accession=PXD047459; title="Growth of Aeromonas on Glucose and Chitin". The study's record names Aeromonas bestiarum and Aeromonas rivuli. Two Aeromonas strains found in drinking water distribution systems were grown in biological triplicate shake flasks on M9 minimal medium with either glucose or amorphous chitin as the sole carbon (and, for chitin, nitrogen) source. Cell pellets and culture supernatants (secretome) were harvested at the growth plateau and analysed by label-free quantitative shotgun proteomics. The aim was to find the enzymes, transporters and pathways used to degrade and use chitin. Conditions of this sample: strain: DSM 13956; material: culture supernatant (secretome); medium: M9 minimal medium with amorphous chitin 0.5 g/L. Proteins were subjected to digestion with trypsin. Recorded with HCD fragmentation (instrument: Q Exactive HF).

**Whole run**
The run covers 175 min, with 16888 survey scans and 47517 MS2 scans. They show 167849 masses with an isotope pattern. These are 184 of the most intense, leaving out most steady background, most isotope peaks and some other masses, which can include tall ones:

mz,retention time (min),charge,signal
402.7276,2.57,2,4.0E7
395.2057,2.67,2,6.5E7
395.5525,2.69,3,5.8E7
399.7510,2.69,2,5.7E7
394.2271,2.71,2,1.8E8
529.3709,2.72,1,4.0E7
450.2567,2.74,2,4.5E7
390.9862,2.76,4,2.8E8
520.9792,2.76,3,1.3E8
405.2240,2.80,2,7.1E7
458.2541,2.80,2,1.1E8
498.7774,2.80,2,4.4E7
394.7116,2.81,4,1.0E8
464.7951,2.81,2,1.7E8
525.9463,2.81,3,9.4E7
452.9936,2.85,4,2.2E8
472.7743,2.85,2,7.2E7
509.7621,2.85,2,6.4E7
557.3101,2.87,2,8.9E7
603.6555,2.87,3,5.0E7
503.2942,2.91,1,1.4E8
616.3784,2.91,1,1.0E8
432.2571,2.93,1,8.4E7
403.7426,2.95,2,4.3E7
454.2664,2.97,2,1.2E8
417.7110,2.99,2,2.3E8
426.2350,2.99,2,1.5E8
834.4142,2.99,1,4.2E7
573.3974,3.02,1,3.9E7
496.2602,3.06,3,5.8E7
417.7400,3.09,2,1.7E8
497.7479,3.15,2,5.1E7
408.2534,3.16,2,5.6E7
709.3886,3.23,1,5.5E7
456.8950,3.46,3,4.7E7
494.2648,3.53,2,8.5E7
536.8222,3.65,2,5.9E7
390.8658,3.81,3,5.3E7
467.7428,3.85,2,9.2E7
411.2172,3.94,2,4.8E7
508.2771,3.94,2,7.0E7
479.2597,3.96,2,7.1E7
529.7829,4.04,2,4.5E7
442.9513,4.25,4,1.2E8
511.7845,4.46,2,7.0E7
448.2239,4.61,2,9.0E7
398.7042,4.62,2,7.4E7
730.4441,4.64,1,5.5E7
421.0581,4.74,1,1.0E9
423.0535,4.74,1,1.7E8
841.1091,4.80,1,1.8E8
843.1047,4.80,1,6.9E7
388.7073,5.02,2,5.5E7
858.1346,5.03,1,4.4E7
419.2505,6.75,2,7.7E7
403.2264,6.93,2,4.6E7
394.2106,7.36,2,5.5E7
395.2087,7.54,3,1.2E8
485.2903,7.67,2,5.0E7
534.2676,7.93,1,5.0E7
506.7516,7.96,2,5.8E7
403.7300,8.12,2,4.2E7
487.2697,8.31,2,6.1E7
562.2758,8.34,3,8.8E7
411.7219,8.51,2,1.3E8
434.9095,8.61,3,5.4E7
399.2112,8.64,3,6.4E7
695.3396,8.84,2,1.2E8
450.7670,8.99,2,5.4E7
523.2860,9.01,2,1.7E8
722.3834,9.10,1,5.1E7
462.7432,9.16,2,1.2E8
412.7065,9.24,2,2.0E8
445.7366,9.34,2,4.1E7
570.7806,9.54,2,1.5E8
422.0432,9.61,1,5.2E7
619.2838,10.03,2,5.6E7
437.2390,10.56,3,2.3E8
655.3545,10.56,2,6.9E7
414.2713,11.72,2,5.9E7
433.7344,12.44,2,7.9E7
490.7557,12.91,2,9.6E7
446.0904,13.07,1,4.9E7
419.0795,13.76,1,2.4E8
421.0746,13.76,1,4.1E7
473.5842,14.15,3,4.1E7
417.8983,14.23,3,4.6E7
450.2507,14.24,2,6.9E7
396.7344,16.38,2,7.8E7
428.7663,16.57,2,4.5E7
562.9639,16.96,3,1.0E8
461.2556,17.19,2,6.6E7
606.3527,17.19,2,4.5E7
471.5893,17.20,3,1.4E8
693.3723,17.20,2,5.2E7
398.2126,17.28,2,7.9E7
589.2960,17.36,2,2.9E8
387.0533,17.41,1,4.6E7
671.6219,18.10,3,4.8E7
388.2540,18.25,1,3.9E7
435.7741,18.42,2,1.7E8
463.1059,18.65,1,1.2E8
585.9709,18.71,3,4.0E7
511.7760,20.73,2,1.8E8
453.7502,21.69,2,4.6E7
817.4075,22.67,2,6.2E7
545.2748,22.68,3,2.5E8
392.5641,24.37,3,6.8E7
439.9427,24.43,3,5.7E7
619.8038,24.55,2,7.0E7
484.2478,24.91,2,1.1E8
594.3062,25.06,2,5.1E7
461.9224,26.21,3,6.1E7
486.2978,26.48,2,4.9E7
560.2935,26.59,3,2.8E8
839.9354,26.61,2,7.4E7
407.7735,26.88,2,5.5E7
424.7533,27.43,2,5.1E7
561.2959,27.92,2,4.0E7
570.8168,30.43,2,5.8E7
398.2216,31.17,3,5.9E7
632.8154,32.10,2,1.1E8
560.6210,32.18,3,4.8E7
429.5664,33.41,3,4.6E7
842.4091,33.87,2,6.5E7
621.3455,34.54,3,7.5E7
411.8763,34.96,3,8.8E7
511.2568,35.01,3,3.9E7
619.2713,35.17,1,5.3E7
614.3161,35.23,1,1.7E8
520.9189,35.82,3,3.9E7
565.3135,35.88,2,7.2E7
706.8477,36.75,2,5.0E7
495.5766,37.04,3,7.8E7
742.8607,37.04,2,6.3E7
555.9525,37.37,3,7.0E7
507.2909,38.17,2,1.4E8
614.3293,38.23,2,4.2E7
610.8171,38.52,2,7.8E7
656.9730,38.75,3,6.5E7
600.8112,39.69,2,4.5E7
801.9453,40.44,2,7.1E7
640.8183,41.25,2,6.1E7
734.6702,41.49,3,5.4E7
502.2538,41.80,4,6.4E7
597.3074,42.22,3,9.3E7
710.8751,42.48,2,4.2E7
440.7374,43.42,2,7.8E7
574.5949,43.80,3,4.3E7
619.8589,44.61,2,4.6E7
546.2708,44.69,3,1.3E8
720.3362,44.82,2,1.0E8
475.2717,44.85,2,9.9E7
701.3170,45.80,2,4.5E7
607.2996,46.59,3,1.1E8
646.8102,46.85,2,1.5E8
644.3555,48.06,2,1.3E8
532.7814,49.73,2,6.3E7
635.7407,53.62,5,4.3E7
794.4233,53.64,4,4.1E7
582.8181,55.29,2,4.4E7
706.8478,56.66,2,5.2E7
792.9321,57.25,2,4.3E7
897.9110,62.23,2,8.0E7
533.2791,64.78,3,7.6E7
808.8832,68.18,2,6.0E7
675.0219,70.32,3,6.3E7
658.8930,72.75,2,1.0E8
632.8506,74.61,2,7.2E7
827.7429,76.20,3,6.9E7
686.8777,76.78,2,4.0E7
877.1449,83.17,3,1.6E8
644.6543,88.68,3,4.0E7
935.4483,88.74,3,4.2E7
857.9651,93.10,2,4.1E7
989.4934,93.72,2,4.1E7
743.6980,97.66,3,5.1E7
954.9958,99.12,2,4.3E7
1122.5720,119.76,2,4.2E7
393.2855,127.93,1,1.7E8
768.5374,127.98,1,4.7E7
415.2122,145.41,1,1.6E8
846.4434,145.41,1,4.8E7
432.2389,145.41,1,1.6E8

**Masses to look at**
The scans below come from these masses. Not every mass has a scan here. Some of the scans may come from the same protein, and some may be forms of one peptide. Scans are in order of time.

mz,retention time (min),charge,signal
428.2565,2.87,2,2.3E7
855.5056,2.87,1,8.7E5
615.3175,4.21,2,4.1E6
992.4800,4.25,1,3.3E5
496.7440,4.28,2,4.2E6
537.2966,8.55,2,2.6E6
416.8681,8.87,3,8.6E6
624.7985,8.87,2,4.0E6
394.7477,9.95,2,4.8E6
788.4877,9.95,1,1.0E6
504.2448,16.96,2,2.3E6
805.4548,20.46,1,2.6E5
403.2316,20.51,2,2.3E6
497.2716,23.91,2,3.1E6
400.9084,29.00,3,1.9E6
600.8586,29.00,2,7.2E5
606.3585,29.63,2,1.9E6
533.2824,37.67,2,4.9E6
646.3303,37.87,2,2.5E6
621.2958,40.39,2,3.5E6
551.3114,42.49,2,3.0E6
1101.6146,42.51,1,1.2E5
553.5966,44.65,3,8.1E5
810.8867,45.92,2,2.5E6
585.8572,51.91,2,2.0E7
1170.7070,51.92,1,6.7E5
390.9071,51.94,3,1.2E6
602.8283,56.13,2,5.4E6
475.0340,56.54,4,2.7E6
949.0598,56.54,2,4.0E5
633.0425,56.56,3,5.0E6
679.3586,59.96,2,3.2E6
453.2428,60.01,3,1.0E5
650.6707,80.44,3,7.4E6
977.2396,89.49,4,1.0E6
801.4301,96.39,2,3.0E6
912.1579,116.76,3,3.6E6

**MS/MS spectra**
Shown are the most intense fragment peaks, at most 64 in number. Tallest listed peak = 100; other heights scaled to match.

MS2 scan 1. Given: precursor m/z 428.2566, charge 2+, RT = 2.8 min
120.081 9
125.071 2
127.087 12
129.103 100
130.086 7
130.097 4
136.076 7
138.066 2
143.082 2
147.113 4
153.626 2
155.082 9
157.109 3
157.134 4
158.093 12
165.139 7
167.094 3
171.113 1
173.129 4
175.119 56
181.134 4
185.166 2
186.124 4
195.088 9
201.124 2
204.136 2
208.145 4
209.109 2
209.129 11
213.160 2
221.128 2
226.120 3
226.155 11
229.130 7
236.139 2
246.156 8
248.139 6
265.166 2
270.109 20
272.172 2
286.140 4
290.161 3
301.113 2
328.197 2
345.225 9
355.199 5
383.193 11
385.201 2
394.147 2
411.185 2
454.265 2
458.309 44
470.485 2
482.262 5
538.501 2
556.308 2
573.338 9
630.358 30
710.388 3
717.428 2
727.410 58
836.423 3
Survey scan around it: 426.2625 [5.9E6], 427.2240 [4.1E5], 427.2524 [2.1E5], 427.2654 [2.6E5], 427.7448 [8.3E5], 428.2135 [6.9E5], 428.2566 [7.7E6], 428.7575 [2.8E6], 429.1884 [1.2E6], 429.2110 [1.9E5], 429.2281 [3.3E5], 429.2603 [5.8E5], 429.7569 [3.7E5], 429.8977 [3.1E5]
Rank 1: KPGDLVAR (confidence 99%)
Annotation:
120.081 9 n/a
125.071 2 n/a
127.087 12 internal PG-CO
129.103 100 n/a
130.086 7 n/a
130.097 4 n/a
136.076 7 n/a
138.066 2 n/a
143.082 2 n/a
147.113 4 n/a
153.626 2 n/a
155.082 9 internal PG
157.109 3 y1-H2O
157.134 4 n/a
158.093 12 y1-NH3
165.139 7 n/a
167.094 3 n/a
171.113 1 internal VA
173.129 4 n/a
175.119 56 y1
181.134 4 n/a
185.166 2 internal LV-CO
186.124 4 n/a
195.088 9 n/a
201.124 2 n/a
204.136 2 n/a
208.145 4 b2-H2O
209.109 2 n/a
209.129 11 b2-NH3
213.160 2 internal LV
221.128 2 n/a
226.120 3 n/a
226.155 11 b2
229.130 7 y2-NH3
236.139 2 n/a
246.156 8 y2
248.139 6 n/a
265.166 2 b3-H2O
270.109 20 internal PGD
272.172 2 n/a
286.140 4 internal GDL
290.161 3 n/a
301.113 2 n/a
328.197 2 y3-NH3
345.225 9 y3
355.199 5 n/a
383.193 11 internal PGDL
385.201 2 n/a
394.147 2 n/a
411.185 2 n/a
454.265 2 n/a
458.309 44 y4
470.485 2 n/a
482.262 5 internal PGDLV
538.501 2 n/a
556.308 2 y5-NH3
573.338 9 y5
630.358 30 y6
710.388 3 y7-NH3
717.428 2 n/a
727.410 58 y7
836.423 3 n/a

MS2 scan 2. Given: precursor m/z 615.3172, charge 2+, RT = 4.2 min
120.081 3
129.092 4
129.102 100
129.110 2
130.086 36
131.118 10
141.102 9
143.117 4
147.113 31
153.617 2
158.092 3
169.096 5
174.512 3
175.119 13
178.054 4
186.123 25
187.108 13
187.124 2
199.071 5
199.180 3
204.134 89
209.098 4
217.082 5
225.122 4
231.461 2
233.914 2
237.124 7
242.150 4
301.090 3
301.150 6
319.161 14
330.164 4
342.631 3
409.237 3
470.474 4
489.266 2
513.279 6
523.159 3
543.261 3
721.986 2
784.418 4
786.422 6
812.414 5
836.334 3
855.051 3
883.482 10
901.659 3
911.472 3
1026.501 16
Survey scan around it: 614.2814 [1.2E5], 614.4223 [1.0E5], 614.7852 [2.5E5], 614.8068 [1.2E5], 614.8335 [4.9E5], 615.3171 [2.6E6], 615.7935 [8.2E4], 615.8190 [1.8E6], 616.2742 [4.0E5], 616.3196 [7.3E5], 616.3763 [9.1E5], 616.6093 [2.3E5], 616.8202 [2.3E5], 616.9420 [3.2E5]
Rank 1: IQDRPMAVDGK (confidence 99%)
Annotation:
120.081 3 n/a
129.092 4 n/a
129.102 100 y1-H2O
129.110 2 n/a
130.086 36 y1-NH3
131.118 10 n/a
141.102 9 n/a
143.117 4 n/a
147.113 31 y1
153.617 2 n/a
158.092 3 n/a
169.096 5 n/a
174.512 3 n/a
175.119 13 n/a
178.054 4 n/a
186.123 25 y2-H2O
187.108 13 y2-NH3
187.124 2 n/a
199.071 5 n/a
199.180 3 n/a
204.134 89 y2
209.098 4 n/a
217.082 5 n/a
225.122 4 b2-NH3
231.461 2 n/a
233.914 2 n/a
237.124 7 n/a
242.150 4 b2
301.090 3 n/a
301.150 6 y3-H2O
319.161 14 y3
330.164 4 n/a
342.631 3 n/a
409.237 3 n/a
470.474 4 n/a
489.266 2 y5
513.279 6 b4
523.159 3 n/a
543.261 3 n/a
721.986 2 n/a
784.418 4 n/a
786.422 6 n/a
812.414 5 b7
836.334 3 n/a
855.051 3 n/a
883.482 10 a8
901.659 3 n/a
911.472 3 b8
1026.501 16 b9

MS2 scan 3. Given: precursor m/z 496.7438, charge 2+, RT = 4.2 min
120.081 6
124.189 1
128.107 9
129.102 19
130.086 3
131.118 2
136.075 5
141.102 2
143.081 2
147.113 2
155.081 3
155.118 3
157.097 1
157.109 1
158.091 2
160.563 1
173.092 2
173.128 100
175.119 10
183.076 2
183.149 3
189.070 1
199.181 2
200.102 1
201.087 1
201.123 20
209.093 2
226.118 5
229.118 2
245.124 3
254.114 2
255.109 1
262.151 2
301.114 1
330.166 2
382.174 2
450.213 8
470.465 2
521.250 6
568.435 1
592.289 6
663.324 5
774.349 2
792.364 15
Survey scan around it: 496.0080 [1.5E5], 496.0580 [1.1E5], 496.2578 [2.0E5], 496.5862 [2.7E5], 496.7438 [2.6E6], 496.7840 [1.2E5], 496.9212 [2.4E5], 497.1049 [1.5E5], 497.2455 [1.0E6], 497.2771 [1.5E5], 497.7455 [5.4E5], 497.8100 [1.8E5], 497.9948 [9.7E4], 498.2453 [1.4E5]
Rank 1: TVEAAAGMSR (confidence 99%)
Annotation:
120.081 6 n/a
124.189 1 n/a
128.107 9 n/a
129.102 19 n/a
130.086 3 n/a
131.118 2 n/a
136.075 5 n/a
141.102 2 n/a
143.081 2 internal AA
147.113 2 n/a
155.081 3 n/a
155.118 3 n/a
157.097 1 n/a
157.109 1 y1-H2O
158.091 2 y1-NH3
160.563 1 n/a
173.092 2 internal EA-CO
173.128 100 a2
175.119 10 y1
183.076 2 internal EA-H2O
183.149 3 n/a
189.070 1 internal GM
199.181 2 n/a
200.102 1 internal AAG
201.087 1 internal EA
201.123 20 b2
209.093 2 n/a
226.118 5 n/a
229.118 2 internal VE
245.124 3 y2-NH3
254.114 2 n/a
255.109 1 n/a
262.151 2 y2
301.114 1 n/a
330.166 2 b3
382.174 2 n/a
450.213 8 y4
470.465 2 n/a
521.250 6 y5
568.435 1 n/a
592.289 6 y6
663.324 5 y7
774.349 2 y8-H2O
792.364 15 y8

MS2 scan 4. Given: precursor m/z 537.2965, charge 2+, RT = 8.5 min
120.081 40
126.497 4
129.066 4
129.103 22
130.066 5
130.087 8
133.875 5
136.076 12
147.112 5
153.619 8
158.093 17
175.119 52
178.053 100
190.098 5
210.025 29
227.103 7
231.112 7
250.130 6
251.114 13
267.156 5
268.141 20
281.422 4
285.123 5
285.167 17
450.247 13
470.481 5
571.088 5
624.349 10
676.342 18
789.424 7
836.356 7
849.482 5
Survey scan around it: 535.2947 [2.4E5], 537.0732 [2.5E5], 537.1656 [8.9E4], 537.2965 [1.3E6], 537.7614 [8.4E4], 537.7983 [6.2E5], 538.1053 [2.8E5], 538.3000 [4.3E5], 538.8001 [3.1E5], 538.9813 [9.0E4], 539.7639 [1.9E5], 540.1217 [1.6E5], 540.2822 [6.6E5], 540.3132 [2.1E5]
Rank 1: QRLPEQFR (confidence 98%)
Annotation:
120.081 40 immonium F
126.497 4 n/a
129.066 4 n/a
129.103 22 n/a
130.066 5 n/a
130.087 8 n/a
133.875 5 n/a
136.076 12 n/a
147.112 5 n/a
153.619 8 n/a
158.093 17 y1-NH3
175.119 52 y1
178.053 100 n/a
190.098 5 n/a
210.025 29 n/a
227.103 7 internal PE
231.112 7 n/a
250.130 6 n/a
251.114 13 n/a
267.156 5 b2-H2O
268.141 20 b2-NH3
281.422 4 n/a
285.123 5 n/a
285.167 17 b2
450.247 13 y3
470.481 5 n/a
571.088 5 n/a
624.349 10 b5
676.342 18 y5
789.424 7 y6
836.356 7 n/a
849.482 5 n/a

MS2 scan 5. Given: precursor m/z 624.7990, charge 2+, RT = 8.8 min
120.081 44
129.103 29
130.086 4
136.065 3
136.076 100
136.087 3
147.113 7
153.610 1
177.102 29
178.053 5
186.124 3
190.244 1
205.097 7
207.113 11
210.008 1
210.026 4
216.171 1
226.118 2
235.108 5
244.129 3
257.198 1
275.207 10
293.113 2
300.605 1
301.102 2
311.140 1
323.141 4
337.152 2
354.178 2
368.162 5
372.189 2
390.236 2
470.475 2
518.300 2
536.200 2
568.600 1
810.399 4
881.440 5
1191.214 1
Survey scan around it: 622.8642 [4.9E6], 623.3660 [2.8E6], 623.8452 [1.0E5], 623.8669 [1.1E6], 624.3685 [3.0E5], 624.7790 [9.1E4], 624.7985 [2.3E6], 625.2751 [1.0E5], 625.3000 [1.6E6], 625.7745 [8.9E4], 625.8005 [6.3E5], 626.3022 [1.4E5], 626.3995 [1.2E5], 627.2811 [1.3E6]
Rank 1: GFYAYEQDKK (confidence 99%)
Annotation:
120.081 44 immonium F
129.103 29 y1-H2O
130.086 4 y1-NH3
136.065 3 n/a
136.076 100 immonium Y
136.087 3 n/a
147.113 7 y1
153.610 1 n/a
177.102 29 a2
178.053 5 n/a
186.124 3 n/a
190.244 1 n/a
205.097 7 b2
207.113 11 internal YA-CO
210.008 1 n/a
210.026 4 n/a
216.171 1 n/a
226.118 2 n/a
235.108 5 internal YA
244.129 3 internal DK
257.198 1 y2-H2O
275.207 10 y2
293.113 2 internal YE
300.605 1 n/a
301.102 2 n/a
311.140 1 internal FY
323.141 4 n/a
337.152 2 n/a
354.178 2 n/a
368.162 5 b3
372.189 2 internal QDK
390.236 2 y3
470.475 2 n/a
518.300 2 y4
536.200 2 internal YEQD
568.600 1 n/a
810.399 4 y6
881.440 5 y7
1191.214 1 n/a

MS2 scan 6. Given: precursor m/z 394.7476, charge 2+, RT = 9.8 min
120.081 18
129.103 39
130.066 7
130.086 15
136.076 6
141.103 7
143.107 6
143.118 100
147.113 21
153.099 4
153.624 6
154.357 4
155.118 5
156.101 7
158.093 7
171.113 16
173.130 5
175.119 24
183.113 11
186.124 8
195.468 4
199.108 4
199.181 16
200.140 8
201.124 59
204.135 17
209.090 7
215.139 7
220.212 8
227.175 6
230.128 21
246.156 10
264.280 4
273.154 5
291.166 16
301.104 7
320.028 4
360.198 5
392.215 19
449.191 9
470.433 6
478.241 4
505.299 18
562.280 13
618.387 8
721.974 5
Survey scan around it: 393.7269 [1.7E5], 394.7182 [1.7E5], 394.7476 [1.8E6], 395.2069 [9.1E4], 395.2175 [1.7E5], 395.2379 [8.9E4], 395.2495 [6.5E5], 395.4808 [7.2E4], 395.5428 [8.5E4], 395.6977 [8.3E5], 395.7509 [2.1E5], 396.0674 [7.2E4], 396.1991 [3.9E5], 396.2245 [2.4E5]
Rank 1: GLILTSGK (confidence 98%)
Annotation:
120.081 18 n/a
129.103 39 y1-H2O
130.066 7 n/a
130.086 15 y1-NH3
136.076 6 n/a
141.103 7 n/a
143.107 6 n/a
143.118 100 a2
147.113 21 y1
153.099 4 b2-H2O
153.624 6 n/a
154.357 4 n/a
155.118 5 n/a
156.101 7 n/a
158.093 7 n/a
171.113 16 b2
173.130 5 n/a
175.119 24 n/a
183.113 11 n/a
186.124 8 y2-H2O
195.468 4 n/a
199.108 4 n/a
199.181 16 n/a
200.140 8 n/a
201.124 59 n/a
204.135 17 y2
209.090 7 n/a
215.139 7 n/a
220.212 8 n/a
227.175 6 n/a
230.128 21 n/a
246.156 10 n/a
264.280 4 n/a
273.154 5 y3-H2O
291.166 16 y3
301.104 7 n/a
320.028 4 n/a
360.198 5 n/a
392.215 19 y4
449.191 9 n/a
470.433 6 n/a
478.241 4 n/a
505.299 18 y5
562.280 13 n/a
618.387 8 y6
721.974 5 n/a

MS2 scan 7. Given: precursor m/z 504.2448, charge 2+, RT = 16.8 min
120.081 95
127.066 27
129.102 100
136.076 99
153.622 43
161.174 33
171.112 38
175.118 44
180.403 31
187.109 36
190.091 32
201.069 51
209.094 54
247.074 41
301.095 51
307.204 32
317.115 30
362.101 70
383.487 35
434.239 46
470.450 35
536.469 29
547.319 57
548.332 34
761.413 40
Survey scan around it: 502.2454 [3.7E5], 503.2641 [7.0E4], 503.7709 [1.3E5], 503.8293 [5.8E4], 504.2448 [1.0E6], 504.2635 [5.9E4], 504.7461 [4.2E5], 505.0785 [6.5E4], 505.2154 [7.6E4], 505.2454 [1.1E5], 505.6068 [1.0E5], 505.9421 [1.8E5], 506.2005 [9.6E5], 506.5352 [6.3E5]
Rank 1: MDDVLTTGR (confidence 90%)
Annotation:
120.081 95 n/a
127.066 27 n/a
129.102 100 n/a
136.076 99 n/a
153.622 43 n/a
161.174 33 n/a
171.112 38 n/a
175.118 44 y1
180.403 31 n/a
187.109 36 n/a
190.091 32 n/a
201.069 51 n/a
209.094 54 n/a
247.074 41 b2
301.095 51 n/a
307.204 32 n/a
317.115 30 n/a
362.101 70 b3
383.487 35 n/a
434.239 46 y4
470.450 35 n/a
536.469 29 n/a
547.319 57 y5
548.332 34 n/a
761.413 40 y7

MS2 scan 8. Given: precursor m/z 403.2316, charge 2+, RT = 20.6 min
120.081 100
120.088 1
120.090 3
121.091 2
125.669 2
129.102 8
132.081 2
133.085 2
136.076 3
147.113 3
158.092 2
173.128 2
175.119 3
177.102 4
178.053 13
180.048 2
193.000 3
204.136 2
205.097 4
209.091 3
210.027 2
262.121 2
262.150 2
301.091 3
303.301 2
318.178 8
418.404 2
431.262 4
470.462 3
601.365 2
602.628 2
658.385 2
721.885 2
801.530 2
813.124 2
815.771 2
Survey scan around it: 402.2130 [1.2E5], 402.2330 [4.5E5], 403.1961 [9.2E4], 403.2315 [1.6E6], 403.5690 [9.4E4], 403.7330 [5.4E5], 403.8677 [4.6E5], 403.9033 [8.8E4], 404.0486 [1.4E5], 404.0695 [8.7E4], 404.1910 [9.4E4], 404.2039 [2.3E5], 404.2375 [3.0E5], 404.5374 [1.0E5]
Rank 1: FGGLLGGGK (confidence 99%)
Annotation:
120.081 100 immonium F
120.088 1 n/a
120.090 3 n/a
121.091 2 n/a
125.669 2 n/a
129.102 8 y1-H2O
132.081 2 n/a
133.085 2 n/a
136.076 3 n/a
147.113 3 y1
158.092 2 n/a
173.128 2 n/a
175.119 3 n/a
177.102 4 a2
178.053 13 n/a
180.048 2 n/a
193.000 3 n/a
204.136 2 y2
205.097 4 b2
209.091 3 n/a
210.027 2 n/a
262.121 2 b3
262.150 2 n/a
301.091 3 n/a
303.301 2 n/a
318.178 8 y4
418.404 2 n/a
431.262 4 y5
470.462 3 n/a
601.365 2 y7
602.628 2 n/a
658.385 2 y8
721.885 2 n/a
801.530 2 n/a
813.124 2 n/a
815.771 2 n/a

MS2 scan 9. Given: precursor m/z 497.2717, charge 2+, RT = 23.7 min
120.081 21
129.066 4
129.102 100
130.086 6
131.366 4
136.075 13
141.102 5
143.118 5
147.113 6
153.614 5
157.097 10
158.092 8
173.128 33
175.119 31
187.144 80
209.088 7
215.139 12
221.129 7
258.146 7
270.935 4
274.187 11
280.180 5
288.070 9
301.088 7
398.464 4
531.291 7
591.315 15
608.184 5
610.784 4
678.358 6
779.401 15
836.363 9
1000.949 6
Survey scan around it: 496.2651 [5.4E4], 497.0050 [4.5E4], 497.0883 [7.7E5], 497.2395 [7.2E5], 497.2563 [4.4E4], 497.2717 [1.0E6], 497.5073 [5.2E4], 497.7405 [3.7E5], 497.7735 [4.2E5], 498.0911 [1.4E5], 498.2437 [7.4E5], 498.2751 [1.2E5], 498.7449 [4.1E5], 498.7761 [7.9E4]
Rank 1: TLTFQEVR (confidence 99%)
Annotation:
120.081 21 immonium F
129.066 4 n/a
129.102 100 n/a
130.086 6 n/a
131.366 4 n/a
136.075 13 n/a
141.102 5 n/a
143.118 5 n/a
147.113 6 n/a
153.614 5 n/a
157.097 10 n/a
158.092 8 y1-NH3
173.128 33 n/a
175.119 31 y1
187.144 80 a2
209.088 7 n/a
215.139 12 b2
221.129 7 n/a
258.146 7 n/a
270.935 4 n/a
274.187 11 y2
280.180 5 n/a
288.070 9 n/a
301.088 7 n/a
398.464 4 n/a
531.291 7 y4
591.315 15 b5
608.184 5 n/a
610.784 4 n/a
678.358 6 y5
779.401 15 y6
836.363 9 n/a
1000.949 6 n/a

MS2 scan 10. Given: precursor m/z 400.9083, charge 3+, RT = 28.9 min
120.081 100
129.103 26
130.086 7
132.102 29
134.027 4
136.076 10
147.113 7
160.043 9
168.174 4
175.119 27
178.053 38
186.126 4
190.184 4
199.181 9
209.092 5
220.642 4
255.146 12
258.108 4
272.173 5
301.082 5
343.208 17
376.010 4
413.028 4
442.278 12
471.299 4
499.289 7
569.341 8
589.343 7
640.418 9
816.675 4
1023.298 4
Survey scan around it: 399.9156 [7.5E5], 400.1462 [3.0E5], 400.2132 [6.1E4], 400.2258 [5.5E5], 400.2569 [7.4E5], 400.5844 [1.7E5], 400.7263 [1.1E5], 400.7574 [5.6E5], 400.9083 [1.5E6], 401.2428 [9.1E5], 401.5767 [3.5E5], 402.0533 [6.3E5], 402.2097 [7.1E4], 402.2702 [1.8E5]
Rank 1: KGEAILFVAPR (confidence 99%)
Annotation:
120.081 100 immonium F
129.103 26 n/a
130.086 7 n/a
132.102 29 n/a
134.027 4 n/a
136.076 10 n/a
147.113 7 n/a
160.043 9 n/a
168.174 4 n/a
175.119 27 y1
178.053 38 n/a
186.126 4 b2
190.184 4 n/a
199.181 9 n/a
209.092 5 n/a
220.642 4 n/a
255.146 12 y2-NH3
258.108 4 internal GEA
272.173 5 y2
301.082 5 n/a
343.208 17 y3
376.010 4 n/a
413.028 4 n/a
442.278 12 y4
471.299 4 n/a
499.289 7 b5
569.341 8 n/a
589.343 7 y5
640.418 9 n/a
816.675 4 n/a
1023.298 4 n/a

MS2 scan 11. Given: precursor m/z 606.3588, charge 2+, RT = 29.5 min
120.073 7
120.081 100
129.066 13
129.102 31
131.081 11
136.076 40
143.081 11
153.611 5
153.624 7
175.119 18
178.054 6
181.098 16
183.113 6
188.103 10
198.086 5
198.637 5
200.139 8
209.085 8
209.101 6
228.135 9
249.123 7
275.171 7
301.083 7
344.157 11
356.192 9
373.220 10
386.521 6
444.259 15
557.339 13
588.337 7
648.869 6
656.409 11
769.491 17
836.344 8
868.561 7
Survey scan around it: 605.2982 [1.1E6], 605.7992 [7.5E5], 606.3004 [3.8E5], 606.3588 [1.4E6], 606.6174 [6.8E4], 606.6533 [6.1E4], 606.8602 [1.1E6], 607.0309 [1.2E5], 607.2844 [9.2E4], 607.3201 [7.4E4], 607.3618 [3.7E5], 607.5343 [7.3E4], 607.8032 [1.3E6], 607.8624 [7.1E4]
Rank 1: NTQVLVLAPTR (confidence 99%)
Annotation:
120.073 7 n/a
120.081 100 n/a
129.066 13 n/a
129.102 31 n/a
131.081 11 n/a
136.076 40 n/a
143.081 11 n/a
153.611 5 n/a
153.624 7 n/a
175.119 18 y1
178.054 6 n/a
181.098 16 n/a
183.113 6 n/a
188.103 10 a2
198.086 5 b2-H2O
198.637 5 n/a
200.139 8 n/a
209.085 8 n/a
209.101 6 n/a
228.135 9 n/a
249.123 7 n/a
275.171 7 n/a
301.083 7 n/a
344.157 11 b3
356.192 9 y3-NH3
373.220 10 y3
386.521 6 n/a
444.259 15 y4
557.339 13 y5
588.337 7 n/a
648.869 6 n/a
656.409 11 y6
769.491 17 y7
836.344 8 n/a
868.561 7 y8

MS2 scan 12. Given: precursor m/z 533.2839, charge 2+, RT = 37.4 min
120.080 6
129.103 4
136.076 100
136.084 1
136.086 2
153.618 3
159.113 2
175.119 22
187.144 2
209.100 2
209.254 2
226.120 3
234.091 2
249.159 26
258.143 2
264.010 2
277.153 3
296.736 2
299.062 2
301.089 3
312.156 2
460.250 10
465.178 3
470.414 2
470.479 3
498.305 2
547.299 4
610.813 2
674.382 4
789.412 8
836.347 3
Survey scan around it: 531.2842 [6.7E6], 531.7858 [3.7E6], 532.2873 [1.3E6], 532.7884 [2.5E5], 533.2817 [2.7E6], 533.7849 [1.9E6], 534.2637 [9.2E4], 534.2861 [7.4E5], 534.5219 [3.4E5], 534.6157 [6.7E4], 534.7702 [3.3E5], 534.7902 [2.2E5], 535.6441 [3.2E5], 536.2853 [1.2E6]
Rank 1: YLDTIGLDR (confidence 45%)
Annotation:
120.080 6 n/a
129.103 4 n/a
136.076 100 immonium Y
136.084 1 n/a
136.086 2 n/a
153.618 3 n/a
159.113 2 n/a
175.119 22 y1
187.144 2 n/a
209.100 2 n/a
209.254 2 n/a
226.120 3 n/a
234.091 2 n/a
249.159 26 a2
258.143 2 n/a
264.010 2 n/a
277.153 3 b2
296.736 2 n/a
299.062 2 n/a
301.089 3 n/a
312.156 2 n/a
460.250 10 y4
465.178 3 n/a
470.414 2 n/a
470.479 3 n/a
498.305 2 n/a
547.299 4 n/a
610.813 2 n/a
674.382 4 y6
789.412 8 y7
836.347 3 n/a

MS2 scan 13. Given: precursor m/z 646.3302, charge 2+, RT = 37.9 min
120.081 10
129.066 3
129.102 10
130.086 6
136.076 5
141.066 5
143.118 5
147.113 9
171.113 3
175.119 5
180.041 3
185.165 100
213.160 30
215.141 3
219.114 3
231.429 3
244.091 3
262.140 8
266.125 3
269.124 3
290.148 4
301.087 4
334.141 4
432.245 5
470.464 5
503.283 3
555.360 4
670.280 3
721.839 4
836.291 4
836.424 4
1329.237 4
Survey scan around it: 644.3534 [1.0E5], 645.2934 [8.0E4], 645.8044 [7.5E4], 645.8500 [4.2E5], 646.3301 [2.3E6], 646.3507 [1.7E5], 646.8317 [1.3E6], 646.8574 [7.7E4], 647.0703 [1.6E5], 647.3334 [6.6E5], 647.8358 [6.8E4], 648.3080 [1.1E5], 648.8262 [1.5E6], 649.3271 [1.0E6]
Rank 1: LVADGADFAAVDK (confidence 95%)
Annotation:
120.081 10 immonium F
129.066 3 internal GA
129.102 10 y1-H2O
130.086 6 y1-NH3
136.076 5 n/a
141.066 5 n/a
143.118 5 internal VA-CO
147.113 9 y1
171.113 3 internal VA
175.119 5 n/a
180.041 3 n/a
185.165 100 a2
213.160 30 b2
215.141 3 n/a
219.114 3 internal FA
231.429 3 n/a
244.091 3 internal ADG
262.140 8 y2
266.125 3 n/a
269.124 3 n/a
290.148 4 internal FAA
301.087 4 n/a
334.141 4 internal ADF
432.245 5 y4
470.464 5 n/a
503.283 3 y5
555.360 4 n/a
670.280 3 n/a
721.839 4 n/a
836.291 4 n/a
836.424 4 n/a
1329.237 4 n/a

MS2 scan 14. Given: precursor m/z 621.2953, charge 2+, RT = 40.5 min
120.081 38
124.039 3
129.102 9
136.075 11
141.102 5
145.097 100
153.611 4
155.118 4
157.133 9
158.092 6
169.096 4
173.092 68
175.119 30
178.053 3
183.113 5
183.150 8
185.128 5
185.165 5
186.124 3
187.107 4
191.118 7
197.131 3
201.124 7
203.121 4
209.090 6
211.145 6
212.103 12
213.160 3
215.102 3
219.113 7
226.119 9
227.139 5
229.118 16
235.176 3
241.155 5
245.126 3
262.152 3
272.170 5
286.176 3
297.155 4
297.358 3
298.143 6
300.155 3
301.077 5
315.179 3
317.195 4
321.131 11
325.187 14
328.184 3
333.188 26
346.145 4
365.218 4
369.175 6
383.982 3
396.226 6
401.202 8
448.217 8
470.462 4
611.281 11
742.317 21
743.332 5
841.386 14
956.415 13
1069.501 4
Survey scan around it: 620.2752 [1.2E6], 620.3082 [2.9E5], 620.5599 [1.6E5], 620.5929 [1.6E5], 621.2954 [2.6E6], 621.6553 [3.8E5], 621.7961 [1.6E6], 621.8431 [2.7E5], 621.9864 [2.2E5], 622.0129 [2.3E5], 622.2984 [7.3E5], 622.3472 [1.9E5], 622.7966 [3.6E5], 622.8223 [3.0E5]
Rank 1: TAIDVMYDASR (confidence 99%)
Annotation:
120.081 38 n/a
124.039 3 n/a
129.102 9 n/a
136.075 11 immonium Y
141.102 5 n/a
145.097 100 a2
153.611 4 n/a
155.118 4 n/a
157.133 9 internal AI-CO
158.092 6 y1-NH3
169.096 4 n/a
173.092 68 b2
175.119 30 y1
178.053 3 n/a
183.113 5 n/a
183.150 8 n/a
185.128 5 internal AI
185.165 5 n/a
186.124 3 n/a
187.107 4 internal DV-CO
191.118 7 n/a
197.131 3 n/a
201.124 7 internal ID-CO
203.121 4 n/a
209.090 6 n/a
211.145 6 n/a
212.103 12 n/a
213.160 3 n/a
215.102 3 internal DV
219.113 7 n/a
226.119 9 n/a
227.139 5 n/a
229.118 16 internal ID
235.176 3 n/a
241.155 5 n/a
245.126 3 y2-NH3
262.152 3 y2
272.170 5 n/a
286.176 3 b3
297.155 4 n/a
297.358 3 n/a
298.143 6 n/a
300.155 3 internal AID
301.077 5 n/a
315.179 3 y3-H2O
317.195 4 n/a
321.131 11 n/a
325.187 14 n/a
328.184 3 n/a
333.188 26 y3
346.145 4 internal DVM
365.218 4 n/a
369.175 6 n/a
383.982 3 n/a
396.226 6 n/a
401.202 8 b4
448.217 8 y4
470.462 4 n/a
611.281 11 y5
742.317 21 y6
743.332 5 n/a
841.386 14 y7
956.415 13 y8
1069.501 4 y9

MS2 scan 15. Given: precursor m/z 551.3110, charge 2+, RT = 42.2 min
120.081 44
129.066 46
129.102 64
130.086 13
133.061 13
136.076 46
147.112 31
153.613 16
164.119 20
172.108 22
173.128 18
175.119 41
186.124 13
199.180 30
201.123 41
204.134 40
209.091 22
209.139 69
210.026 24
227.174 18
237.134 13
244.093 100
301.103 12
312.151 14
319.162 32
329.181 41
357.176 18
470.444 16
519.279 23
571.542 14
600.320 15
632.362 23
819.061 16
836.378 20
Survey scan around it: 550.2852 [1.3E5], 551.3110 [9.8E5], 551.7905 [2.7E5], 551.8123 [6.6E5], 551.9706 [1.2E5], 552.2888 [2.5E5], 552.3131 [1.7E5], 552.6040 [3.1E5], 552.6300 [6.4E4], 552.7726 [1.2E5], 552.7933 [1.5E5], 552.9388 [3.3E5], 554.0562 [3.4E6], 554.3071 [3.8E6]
Rank 1: AGDIIISIDGK (confidence 99%)
Annotation:
120.081 44 n/a
129.066 46 b2
129.102 64 y1-H2O
130.086 13 y1-NH3
133.061 13 n/a
136.076 46 n/a
147.112 31 y1
153.613 16 n/a
164.119 20 n/a
172.108 22 n/a
173.128 18 n/a
175.119 41 n/a
186.124 13 y2-H2O
199.180 30 n/a
201.123 41 n/a
204.134 40 y2
209.091 22 n/a
209.139 69 n/a
210.026 24 n/a
227.174 18 n/a
237.134 13 n/a
244.093 100 b3
301.103 12 n/a
312.151 14 n/a
319.162 32 y3
329.181 41 a4
357.176 18 b4
470.444 16 n/a
519.279 23 y5
571.542 14 n/a
600.320 15 n/a
632.362 23 y6
819.061 16 n/a
836.378 20 n/a

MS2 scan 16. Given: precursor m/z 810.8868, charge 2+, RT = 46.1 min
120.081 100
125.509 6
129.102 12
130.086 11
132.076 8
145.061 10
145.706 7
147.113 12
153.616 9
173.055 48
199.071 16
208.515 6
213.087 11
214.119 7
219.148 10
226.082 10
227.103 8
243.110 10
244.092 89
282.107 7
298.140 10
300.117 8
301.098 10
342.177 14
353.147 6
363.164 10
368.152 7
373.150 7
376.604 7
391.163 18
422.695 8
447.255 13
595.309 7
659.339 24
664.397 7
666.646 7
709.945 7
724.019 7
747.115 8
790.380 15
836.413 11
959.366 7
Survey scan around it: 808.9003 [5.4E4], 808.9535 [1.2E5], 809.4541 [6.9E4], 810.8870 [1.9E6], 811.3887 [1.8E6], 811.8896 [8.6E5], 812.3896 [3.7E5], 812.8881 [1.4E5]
Rank 1: DGAFVNQVMPDSAAAK (confidence 90%)
Annotation:
120.081 100 immonium F
125.509 6 n/a
129.102 12 y1-H2O
130.086 11 y1-NH3
132.076 8 n/a
145.061 10 a2
145.706 7 n/a
147.113 12 y1
153.616 9 n/a
173.055 48 b2
199.071 16 n/a
208.515 6 n/a
213.087 11 internal PD
214.119 7 internal VN
219.148 10 n/a
226.082 10 b3-H2O
227.103 8 n/a
243.110 10 internal NQ
244.092 89 b3
282.107 7 internal PDS-H2O
298.140 10 n/a
300.117 8 internal PDS
301.098 10 n/a
342.177 14 internal VNQ
353.147 6 n/a
363.164 10 a4
368.152 7 n/a
373.150 7 b4-H2O
376.604 7 n/a
391.163 18 b4
422.695 8 n/a
447.255 13 y5
595.309 7 n/a
659.339 24 y7
664.397 7 n/a
666.646 7 n/a
709.945 7 n/a
724.019 7 n/a
747.115 8 n/a
790.380 15 y8
836.413 11 n/a
959.366 7 n/a

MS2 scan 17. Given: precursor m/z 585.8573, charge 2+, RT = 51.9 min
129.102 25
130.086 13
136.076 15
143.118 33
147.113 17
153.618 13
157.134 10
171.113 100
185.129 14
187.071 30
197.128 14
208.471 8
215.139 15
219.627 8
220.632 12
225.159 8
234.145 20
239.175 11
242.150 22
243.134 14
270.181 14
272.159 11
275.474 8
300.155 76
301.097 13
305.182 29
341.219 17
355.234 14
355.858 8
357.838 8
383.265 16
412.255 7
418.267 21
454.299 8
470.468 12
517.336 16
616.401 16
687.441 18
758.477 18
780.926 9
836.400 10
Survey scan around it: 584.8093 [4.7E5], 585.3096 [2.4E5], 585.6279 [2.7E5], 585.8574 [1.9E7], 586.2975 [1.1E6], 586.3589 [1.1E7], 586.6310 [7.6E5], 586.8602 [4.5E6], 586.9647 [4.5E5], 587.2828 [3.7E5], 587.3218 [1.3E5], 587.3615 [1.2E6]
Rank 1: LGELAAVVIASK (confidence 99%)
Annotation:
129.102 25 y1-H2O
130.086 13 y1-NH3
136.076 15 n/a
143.118 33 a2
147.113 17 y1
153.618 13 n/a
157.134 10 internal LA-CO
171.113 100 b2
185.129 14 internal LA
187.071 30 internal GE
197.128 14 n/a
208.471 8 n/a
215.139 15 internal EL-CO
219.627 8 n/a
220.632 12 n/a
225.159 8 n/a
234.145 20 y2
239.175 11 n/a
242.150 22 internal AAV
243.134 14 internal EL
270.181 14 internal AVV
272.159 11 a3
275.474 8 n/a
300.155 76 b3
301.097 13 n/a
305.182 29 y3
341.219 17 internal AAVV
355.234 14 internal LAAV
355.858 8 n/a
357.838 8 n/a
383.265 16 internal AVVI
412.255 7 n/a
418.267 21 y4
454.299 8 n/a
470.468 12 n/a
517.336 16 y5
616.401 16 y6
687.441 18 y7
758.477 18 y8
780.926 9 n/a
836.400 10 n/a

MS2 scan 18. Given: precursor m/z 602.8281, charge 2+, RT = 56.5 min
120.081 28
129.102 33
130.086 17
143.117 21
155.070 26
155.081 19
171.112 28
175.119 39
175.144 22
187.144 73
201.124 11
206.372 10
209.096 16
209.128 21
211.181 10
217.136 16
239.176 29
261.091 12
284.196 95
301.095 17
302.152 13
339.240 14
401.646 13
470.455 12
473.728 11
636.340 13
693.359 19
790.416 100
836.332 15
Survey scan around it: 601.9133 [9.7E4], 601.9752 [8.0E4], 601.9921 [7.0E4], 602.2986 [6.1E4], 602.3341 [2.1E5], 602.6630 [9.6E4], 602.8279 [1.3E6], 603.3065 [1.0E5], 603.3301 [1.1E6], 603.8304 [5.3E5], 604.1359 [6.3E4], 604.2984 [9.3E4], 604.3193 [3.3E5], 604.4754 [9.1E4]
Rank 1: LGIMPGFGGTVR (confidence 99%)
Annotation:
120.081 28 immonium F
129.102 33 n/a
130.086 17 n/a
143.117 21 a2
155.070 26 n/a
155.081 19 internal PG
171.112 28 b2
175.119 39 y1
175.144 22 n/a
187.144 73 n/a
201.124 11 internal TV
206.372 10 n/a
209.096 16 n/a
209.128 21 n/a
211.181 10 n/a
217.136 16 n/a
239.176 29 n/a
261.091 12 n/a
284.196 95 b3
301.095 17 n/a
302.152 13 internal GIM
339.240 14 n/a
401.646 13 n/a
470.455 12 n/a
473.728 11 n/a
636.340 13 y6
693.359 19 y7
790.416 100 y8
836.332 15 n/a

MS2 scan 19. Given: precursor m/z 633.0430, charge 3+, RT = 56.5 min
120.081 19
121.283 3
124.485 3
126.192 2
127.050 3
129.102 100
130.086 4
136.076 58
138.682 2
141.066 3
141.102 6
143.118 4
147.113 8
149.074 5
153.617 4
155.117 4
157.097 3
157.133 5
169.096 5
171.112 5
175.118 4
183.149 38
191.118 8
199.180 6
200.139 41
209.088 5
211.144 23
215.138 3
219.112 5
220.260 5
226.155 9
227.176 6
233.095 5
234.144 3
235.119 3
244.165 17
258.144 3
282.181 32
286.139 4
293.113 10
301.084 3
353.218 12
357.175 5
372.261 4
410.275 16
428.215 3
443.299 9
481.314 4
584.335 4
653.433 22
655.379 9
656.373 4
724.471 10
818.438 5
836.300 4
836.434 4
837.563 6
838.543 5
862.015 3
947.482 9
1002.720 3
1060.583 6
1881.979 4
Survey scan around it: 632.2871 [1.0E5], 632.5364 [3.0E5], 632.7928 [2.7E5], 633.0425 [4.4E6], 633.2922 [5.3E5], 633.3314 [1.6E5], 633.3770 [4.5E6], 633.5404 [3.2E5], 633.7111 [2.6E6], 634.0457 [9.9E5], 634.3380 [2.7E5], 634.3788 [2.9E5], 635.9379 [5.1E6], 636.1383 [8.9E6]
Rank 1: KVADVAAYELLAPIAKPK (confidence 99%)
Annotation:
120.081 19 n/a
121.283 3 n/a
124.485 3 n/a
126.192 2 n/a
127.050 3 n/a
129.102 100 y1-H2O
130.086 4 y1-NH3
136.076 58 immonium Y
138.682 2 n/a
141.066 3 n/a
141.102 6 b3-H2O++
143.118 4 n/a
147.113 8 y1
149.074 5 n/a
153.617 4 n/a
155.117 4 n/a
157.097 3 n/a
157.133 5 n/a
169.096 5 n/a
171.112 5 n/a
175.118 4 n/a
183.149 38 n/a
191.118 8 n/a
199.180 6 n/a
200.139 41 n/a
209.088 5 n/a
211.144 23 b2-NH3
215.138 3 n/a
219.112 5 n/a
220.260 5 n/a
226.155 9 y2-H2O
227.176 6 n/a
233.095 5 n/a
234.144 3 n/a
235.119 3 n/a
244.165 17 y2
258.144 3 n/a
282.181 32 b3-NH3
286.139 4 internal VAD
293.113 10 n/a
301.084 3 n/a
353.218 12 internal APIA
357.175 5 internal ADVA
372.261 4 y3
410.275 16 internal PIAK
428.215 3 n/a
443.299 9 y4
481.314 4 n/a
584.335 4 b6
653.433 22 y6
655.379 9 b7
656.373 4 n/a
724.471 10 y7
818.438 5 b8
836.300 4 n/a
836.434 4 n/a
837.563 6 y8
838.543 5 n/a
862.015 3 n/a
947.482 9 b9
1002.720 3 n/a
1060.583 6 b10
1881.979 4 n/a

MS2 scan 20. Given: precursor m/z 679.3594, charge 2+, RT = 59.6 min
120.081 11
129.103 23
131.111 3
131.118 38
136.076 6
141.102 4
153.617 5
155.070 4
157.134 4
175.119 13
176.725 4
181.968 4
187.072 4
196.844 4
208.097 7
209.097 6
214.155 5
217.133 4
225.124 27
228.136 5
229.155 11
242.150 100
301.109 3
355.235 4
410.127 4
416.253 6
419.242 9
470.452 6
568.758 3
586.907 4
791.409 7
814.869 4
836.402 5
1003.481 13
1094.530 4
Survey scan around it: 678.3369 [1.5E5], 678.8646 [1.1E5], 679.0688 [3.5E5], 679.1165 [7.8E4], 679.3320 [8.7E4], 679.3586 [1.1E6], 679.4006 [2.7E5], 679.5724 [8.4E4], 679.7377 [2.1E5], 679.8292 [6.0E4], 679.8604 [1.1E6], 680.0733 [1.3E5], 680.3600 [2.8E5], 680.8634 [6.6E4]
Rank 1: LQIPDGESVPFR (confidence 90%)
Annotation:
120.081 11 immonium F
129.103 23 n/a
131.111 3 n/a
131.118 38 n/a
136.076 6 n/a
141.102 4 n/a
153.617 5 n/a
155.070 4 n/a
157.134 4 n/a
175.119 13 y1
176.725 4 n/a
181.968 4 n/a
187.072 4 internal GE
196.844 4 n/a
208.097 7 n/a
209.097 6 n/a
214.155 5 a2
217.133 4 n/a
225.124 27 b2-NH3
228.136 5 n/a
229.155 11 n/a
242.150 100 b2
301.109 3 n/a
355.235 4 b3
410.127 4 n/a
416.253 6 n/a
419.242 9 y3
470.452 6 n/a
568.758 3 n/a
586.907 4 n/a
791.409 7 y7
814.869 4 n/a
836.402 5 n/a
1003.481 13 y9
1094.530 4 n/a

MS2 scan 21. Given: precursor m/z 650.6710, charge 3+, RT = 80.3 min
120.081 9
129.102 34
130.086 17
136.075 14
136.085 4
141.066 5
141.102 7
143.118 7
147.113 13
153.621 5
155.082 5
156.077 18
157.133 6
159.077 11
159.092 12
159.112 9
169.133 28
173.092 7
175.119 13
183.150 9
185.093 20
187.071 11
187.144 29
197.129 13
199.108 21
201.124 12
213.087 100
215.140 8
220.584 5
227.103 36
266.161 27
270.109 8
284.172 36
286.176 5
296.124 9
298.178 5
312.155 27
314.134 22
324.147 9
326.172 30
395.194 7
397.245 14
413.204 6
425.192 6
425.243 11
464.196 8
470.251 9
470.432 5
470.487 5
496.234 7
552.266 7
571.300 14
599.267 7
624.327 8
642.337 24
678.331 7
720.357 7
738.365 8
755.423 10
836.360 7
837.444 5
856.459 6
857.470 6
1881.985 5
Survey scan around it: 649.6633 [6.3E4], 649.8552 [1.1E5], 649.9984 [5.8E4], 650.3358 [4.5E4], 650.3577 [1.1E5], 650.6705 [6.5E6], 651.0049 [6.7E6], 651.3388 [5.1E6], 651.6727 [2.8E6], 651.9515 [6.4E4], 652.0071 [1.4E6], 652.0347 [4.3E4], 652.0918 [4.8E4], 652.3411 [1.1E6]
Rank 1: VPDLPESVADATIATWHK (confidence 98%)
Annotation:
120.081 9 n/a
129.102 34 y1-H2O
130.086 17 y1-NH3
136.075 14 n/a
136.085 4 n/a
141.066 5 n/a
141.102 7 n/a
143.118 7 n/a
147.113 13 y1
153.621 5 n/a
155.082 5 n/a
156.077 18 n/a
157.133 6 n/a
159.077 11 n/a
159.092 12 immonium W
159.112 9 n/a
169.133 28 a2
173.092 7 n/a
175.119 13 n/a
183.150 9 n/a
185.093 20 n/a
187.071 11 n/a
187.144 29 n/a
197.129 13 b2
199.108 21 n/a
201.124 12 n/a
213.087 100 n/a
215.140 8 n/a
220.584 5 n/a
227.103 36 n/a
266.161 27 y2-H2O
270.109 8 n/a
284.172 36 y2
286.176 5 internal ATI
296.124 9 internal PES-H2O
298.178 5 n/a
312.155 27 b3
314.134 22 internal PES
324.147 9 n/a
326.172 30 internal PDL
395.194 7 n/a
397.245 14 a4
413.204 6 internal PESV
425.192 6 internal TWH
425.243 11 b4
464.196 8 n/a
470.251 9 y3
470.432 5 n/a
470.487 5 n/a
496.234 7 internal ATWH
552.266 7 internal PDLPE
571.300 14 y4
599.267 7 internal PESVAD
624.327 8 y5-H2O
642.337 24 y5
678.331 7 n/a
720.357 7 b7-H2O
738.365 8 b7
755.423 10 y6
836.360 7 n/a
837.444 5 b8
856.459 6 y7
857.470 6 n/a
1881.985 5 n/a

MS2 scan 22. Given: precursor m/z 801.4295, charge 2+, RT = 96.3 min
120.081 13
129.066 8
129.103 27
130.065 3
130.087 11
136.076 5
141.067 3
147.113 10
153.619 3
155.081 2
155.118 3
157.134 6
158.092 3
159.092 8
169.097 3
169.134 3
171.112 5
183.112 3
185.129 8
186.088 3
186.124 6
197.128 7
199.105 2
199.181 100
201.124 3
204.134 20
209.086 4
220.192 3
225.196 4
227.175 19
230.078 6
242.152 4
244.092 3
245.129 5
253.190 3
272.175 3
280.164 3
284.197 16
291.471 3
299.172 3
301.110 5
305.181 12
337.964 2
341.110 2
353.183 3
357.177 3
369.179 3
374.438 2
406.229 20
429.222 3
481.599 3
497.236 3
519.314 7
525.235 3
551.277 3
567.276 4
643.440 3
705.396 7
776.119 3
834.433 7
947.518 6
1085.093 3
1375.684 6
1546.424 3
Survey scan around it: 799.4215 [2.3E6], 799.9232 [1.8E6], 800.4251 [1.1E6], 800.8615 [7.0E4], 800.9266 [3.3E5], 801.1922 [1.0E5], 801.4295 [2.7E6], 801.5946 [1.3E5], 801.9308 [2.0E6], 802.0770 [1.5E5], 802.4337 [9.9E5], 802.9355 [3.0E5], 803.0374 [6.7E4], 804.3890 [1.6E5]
Rank 1: LIGADNALEWITTGK (confidence 70%); else IIGADNALEWITTGK (confidence 30%)
Annotation (top candidate):
120.081 13 n/a
129.066 8 internal GA
129.103 27 y1-H2O
130.065 3 n/a
130.087 11 y1-NH3
136.076 5 n/a
141.067 3 n/a
147.113 10 y1
153.619 3 n/a
155.081 2 n/a
155.118 3 n/a
157.134 6 internal AL-CO
158.092 3 internal NA-CO
159.092 8 immonium W
169.097 3 n/a
169.134 3 n/a
171.112 5 internal IG
183.112 3 n/a
185.129 8 internal AL
186.088 3 internal NA
186.124 6 y2-H2O
197.128 7 n/a
199.105 2 n/a
199.181 100 a2
201.124 3 n/a
204.134 20 y2
209.086 4 n/a
220.192 3 n/a
225.196 4 n/a
227.175 19 b2
230.078 6 internal DN
242.152 4 internal IGA
244.092 3 internal GAD
245.129 5 n/a
253.190 3 n/a
272.175 3 n/a
280.164 3 n/a
284.197 16 b3
291.471 3 n/a
299.172 3 internal NAL
301.110 5 n/a
305.181 12 y3
337.964 2 n/a
341.110 2 n/a
353.183 3 n/a
357.177 3 internal IGAD
369.179 3 n/a
374.438 2 n/a
406.229 20 y4
429.222 3 n/a
481.599 3 n/a
497.236 3 n/a
519.314 7 y5
525.235 3 n/a
551.277 3 n/a
567.276 4 b6-NH3
643.440 3 n/a
705.396 7 y6
776.119 3 n/a
834.433 7 y7
947.518 6 y8
1085.093 3 n/a
1375.684 6 y13
1546.424 3 n/a

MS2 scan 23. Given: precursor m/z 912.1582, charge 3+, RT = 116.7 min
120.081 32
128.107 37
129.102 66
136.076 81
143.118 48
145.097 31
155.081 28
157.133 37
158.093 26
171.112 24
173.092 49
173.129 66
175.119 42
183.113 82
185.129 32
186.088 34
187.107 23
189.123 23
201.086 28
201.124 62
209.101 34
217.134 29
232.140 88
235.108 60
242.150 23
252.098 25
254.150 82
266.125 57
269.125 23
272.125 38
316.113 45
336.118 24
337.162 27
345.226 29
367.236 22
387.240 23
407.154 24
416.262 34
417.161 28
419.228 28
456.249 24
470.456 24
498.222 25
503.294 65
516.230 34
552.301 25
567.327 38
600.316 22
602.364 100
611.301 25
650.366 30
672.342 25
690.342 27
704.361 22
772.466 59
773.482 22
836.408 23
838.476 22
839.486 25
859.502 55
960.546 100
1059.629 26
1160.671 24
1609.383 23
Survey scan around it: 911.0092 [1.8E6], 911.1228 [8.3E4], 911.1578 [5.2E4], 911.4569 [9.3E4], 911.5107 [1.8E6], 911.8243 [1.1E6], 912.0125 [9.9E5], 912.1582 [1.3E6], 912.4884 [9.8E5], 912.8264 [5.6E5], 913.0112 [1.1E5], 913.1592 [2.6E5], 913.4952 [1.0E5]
Rank 1: VGDYALAIGNPFGLGQTVTSGIVSALGR as its M+1 isotope (confidence 90%)
Annotation:
120.081 32 immonium F
128.107 37 n/a
129.102 66 a2
136.076 81 immonium Y
143.118 48 n/a
145.097 31 n/a
155.081 28 n/a
157.133 37 n/a
158.093 26 y1-NH3
171.112 24 n/a
173.092 49 n/a
173.129 66 n/a
175.119 42 y1
183.113 82 n/a
185.129 32 n/a
186.088 34 n/a
187.107 23 n/a
189.123 23 n/a
201.086 28 n/a
201.124 62 n/a
209.101 34 n/a
217.134 29 n/a
232.140 88 y2
235.108 60 n/a
242.150 23 internal AIG
252.098 25 n/a
254.150 82 n/a
266.125 57 n/a
269.125 23 internal GNP
272.125 38 b3
316.113 45 n/a
336.118 24 internal GDY
337.162 27 n/a
345.226 29 y3
367.236 22 n/a
387.240 23 n/a
407.154 24 internal GDYA
416.262 34 y4
417.161 28 n/a
419.228 28 internal YALA
456.249 24 n/a
470.456 24 n/a
498.222 25 n/a
503.294 65 y5
516.230 34 n/a
552.301 25 n/a
567.327 38 n/a
600.316 22 internal PFGLGQ
602.364 100 y6
611.301 25 n/a
650.366 30 n/a
672.342 25 b7-H2O
690.342 27 b7
704.361 22 n/a
772.466 59 y8
773.482 22 n/a
836.408 23 n/a
838.476 22 n/a
839.486 25 n/a
859.502 55 y9
960.546 100 y10
1059.629 26 y11
1160.671 24 y12
1609.383 23 n/a

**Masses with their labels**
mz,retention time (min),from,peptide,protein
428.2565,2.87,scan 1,KPGDLVAR,odhB
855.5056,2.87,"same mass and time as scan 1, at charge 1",KPGDLVAR,odhB
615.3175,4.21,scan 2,IQDRPMAVDGK,odhB
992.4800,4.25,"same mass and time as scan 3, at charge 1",TVEAAAGMSR,fadB
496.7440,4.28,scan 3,TVEAAAGMSR,fadB
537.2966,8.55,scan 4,QRLPEQFR,Do family serine endopeptidase (A0AAW7HXV7)
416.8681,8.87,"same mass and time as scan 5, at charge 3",GFYAYEQDKK,fadB
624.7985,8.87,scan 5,GFYAYEQDKK,fadB
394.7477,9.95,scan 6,GLILTSGK,fadB
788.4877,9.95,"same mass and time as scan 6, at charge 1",GLILTSGK,fadB
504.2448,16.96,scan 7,MDDVLTTGR,hflK
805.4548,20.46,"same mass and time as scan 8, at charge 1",FGGLLGGGK,hflK
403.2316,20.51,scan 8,FGGLLGGGK,hflK
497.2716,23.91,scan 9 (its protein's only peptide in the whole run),TLTFQEVR,DUF4426 domain-containing protein (A0AAP4JDL5) (rests on one peptide)
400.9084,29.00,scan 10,KGEAILFVAPR,deaD
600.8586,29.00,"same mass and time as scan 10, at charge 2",KGEAILFVAPR,deaD
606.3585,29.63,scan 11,NTQVLVLAPTR,deaD
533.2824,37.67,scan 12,YLDTIGLDR (only a guess),"fadB, if the peptide is right"
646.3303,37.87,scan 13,LVADGADFAAVDK,fadB
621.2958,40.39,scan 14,TAIDVMYDASR,fadB
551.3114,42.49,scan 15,AGDIIISIDGK,Do family serine endopeptidase (A0AAW7HXV7)
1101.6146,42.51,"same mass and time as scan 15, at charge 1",AGDIIISIDGK,Do family serine endopeptidase (A0AAW7HXV7)
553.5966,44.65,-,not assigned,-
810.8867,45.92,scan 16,DGAFVNQVMPDSAAAK,Do family serine endopeptidase (A0AAW7HXV7)
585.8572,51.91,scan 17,LGELAAVVIASK,rplI
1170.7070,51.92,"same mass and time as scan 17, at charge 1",LGELAAVVIASK,rplI
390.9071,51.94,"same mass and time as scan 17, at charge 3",LGELAAVVIASK,rplI
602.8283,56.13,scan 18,LGIMPGFGGTVR,fadB
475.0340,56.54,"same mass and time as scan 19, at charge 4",KVADVAAYELLAPIAKPK,fadB
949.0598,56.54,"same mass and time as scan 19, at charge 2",KVADVAAYELLAPIAKPK,fadB
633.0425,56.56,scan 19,KVADVAAYELLAPIAKPK,fadB
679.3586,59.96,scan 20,LQIPDGESVPFR,nqrF
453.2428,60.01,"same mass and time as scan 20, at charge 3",LQIPDGESVPFR,nqrF
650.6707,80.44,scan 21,VPDLPESVADATIATWHK,odhB
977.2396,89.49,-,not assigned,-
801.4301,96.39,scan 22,LIGADNALEWITTGK (I or L uncertain),fadB
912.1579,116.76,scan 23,VGDYALAIGNPFGLGQTVTSGIVSALGR as its M+1 isotope,Do family serine endopeptidase (A0AAW7HXV7)

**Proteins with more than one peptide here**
- Scans 1, 2 and 21: 3 peptides of Dihydrolipoyllysine-residue succinyltransferase component of 2-oxoglutarate dehydrogenase complex (odhB, A0ABT7Q1C4, Aeromonas bestiarum). These scans cover residues 7-32 and 340-350 of its 394 residues.
- Scans 3, 5, 6, 13, 14, 18, 19 and 22: 8 peptides of Fatty acid oxidation complex subunit alpha (fadB, A0AAW7I2V3, Aeromonas bestiarum). These scans cover residues 54-61, 142-153, 157-171, 257-266, 514-526, 571-581, 589-598 and 603-620 of its 715 residues. Scan 12 may belong here too.
- Scans 4, 15, 16 and 23: 4 peptides of Do family serine endopeptidase (OB935_10275, A0AAW7HXV7, Aeromonas bestiarum). These scans cover residues 65-72, 164-191, 290-305 and 310-320 of its 453 residues.
- Scans 7 and 8: 2 peptides of Protein HflK (hflK, A0AAW7HZ83, Aeromonas bestiarum). These scans cover residues 39-47 and 177-185 of its 382 residues.
- Scans 10 and 11: 2 peptides of ATP-dependent RNA helicase DeaD (deaD, A0AAP4JCR5, Aeromonas bestiarum). These scans cover residues 76-86 and 344-354 of its 626 residues.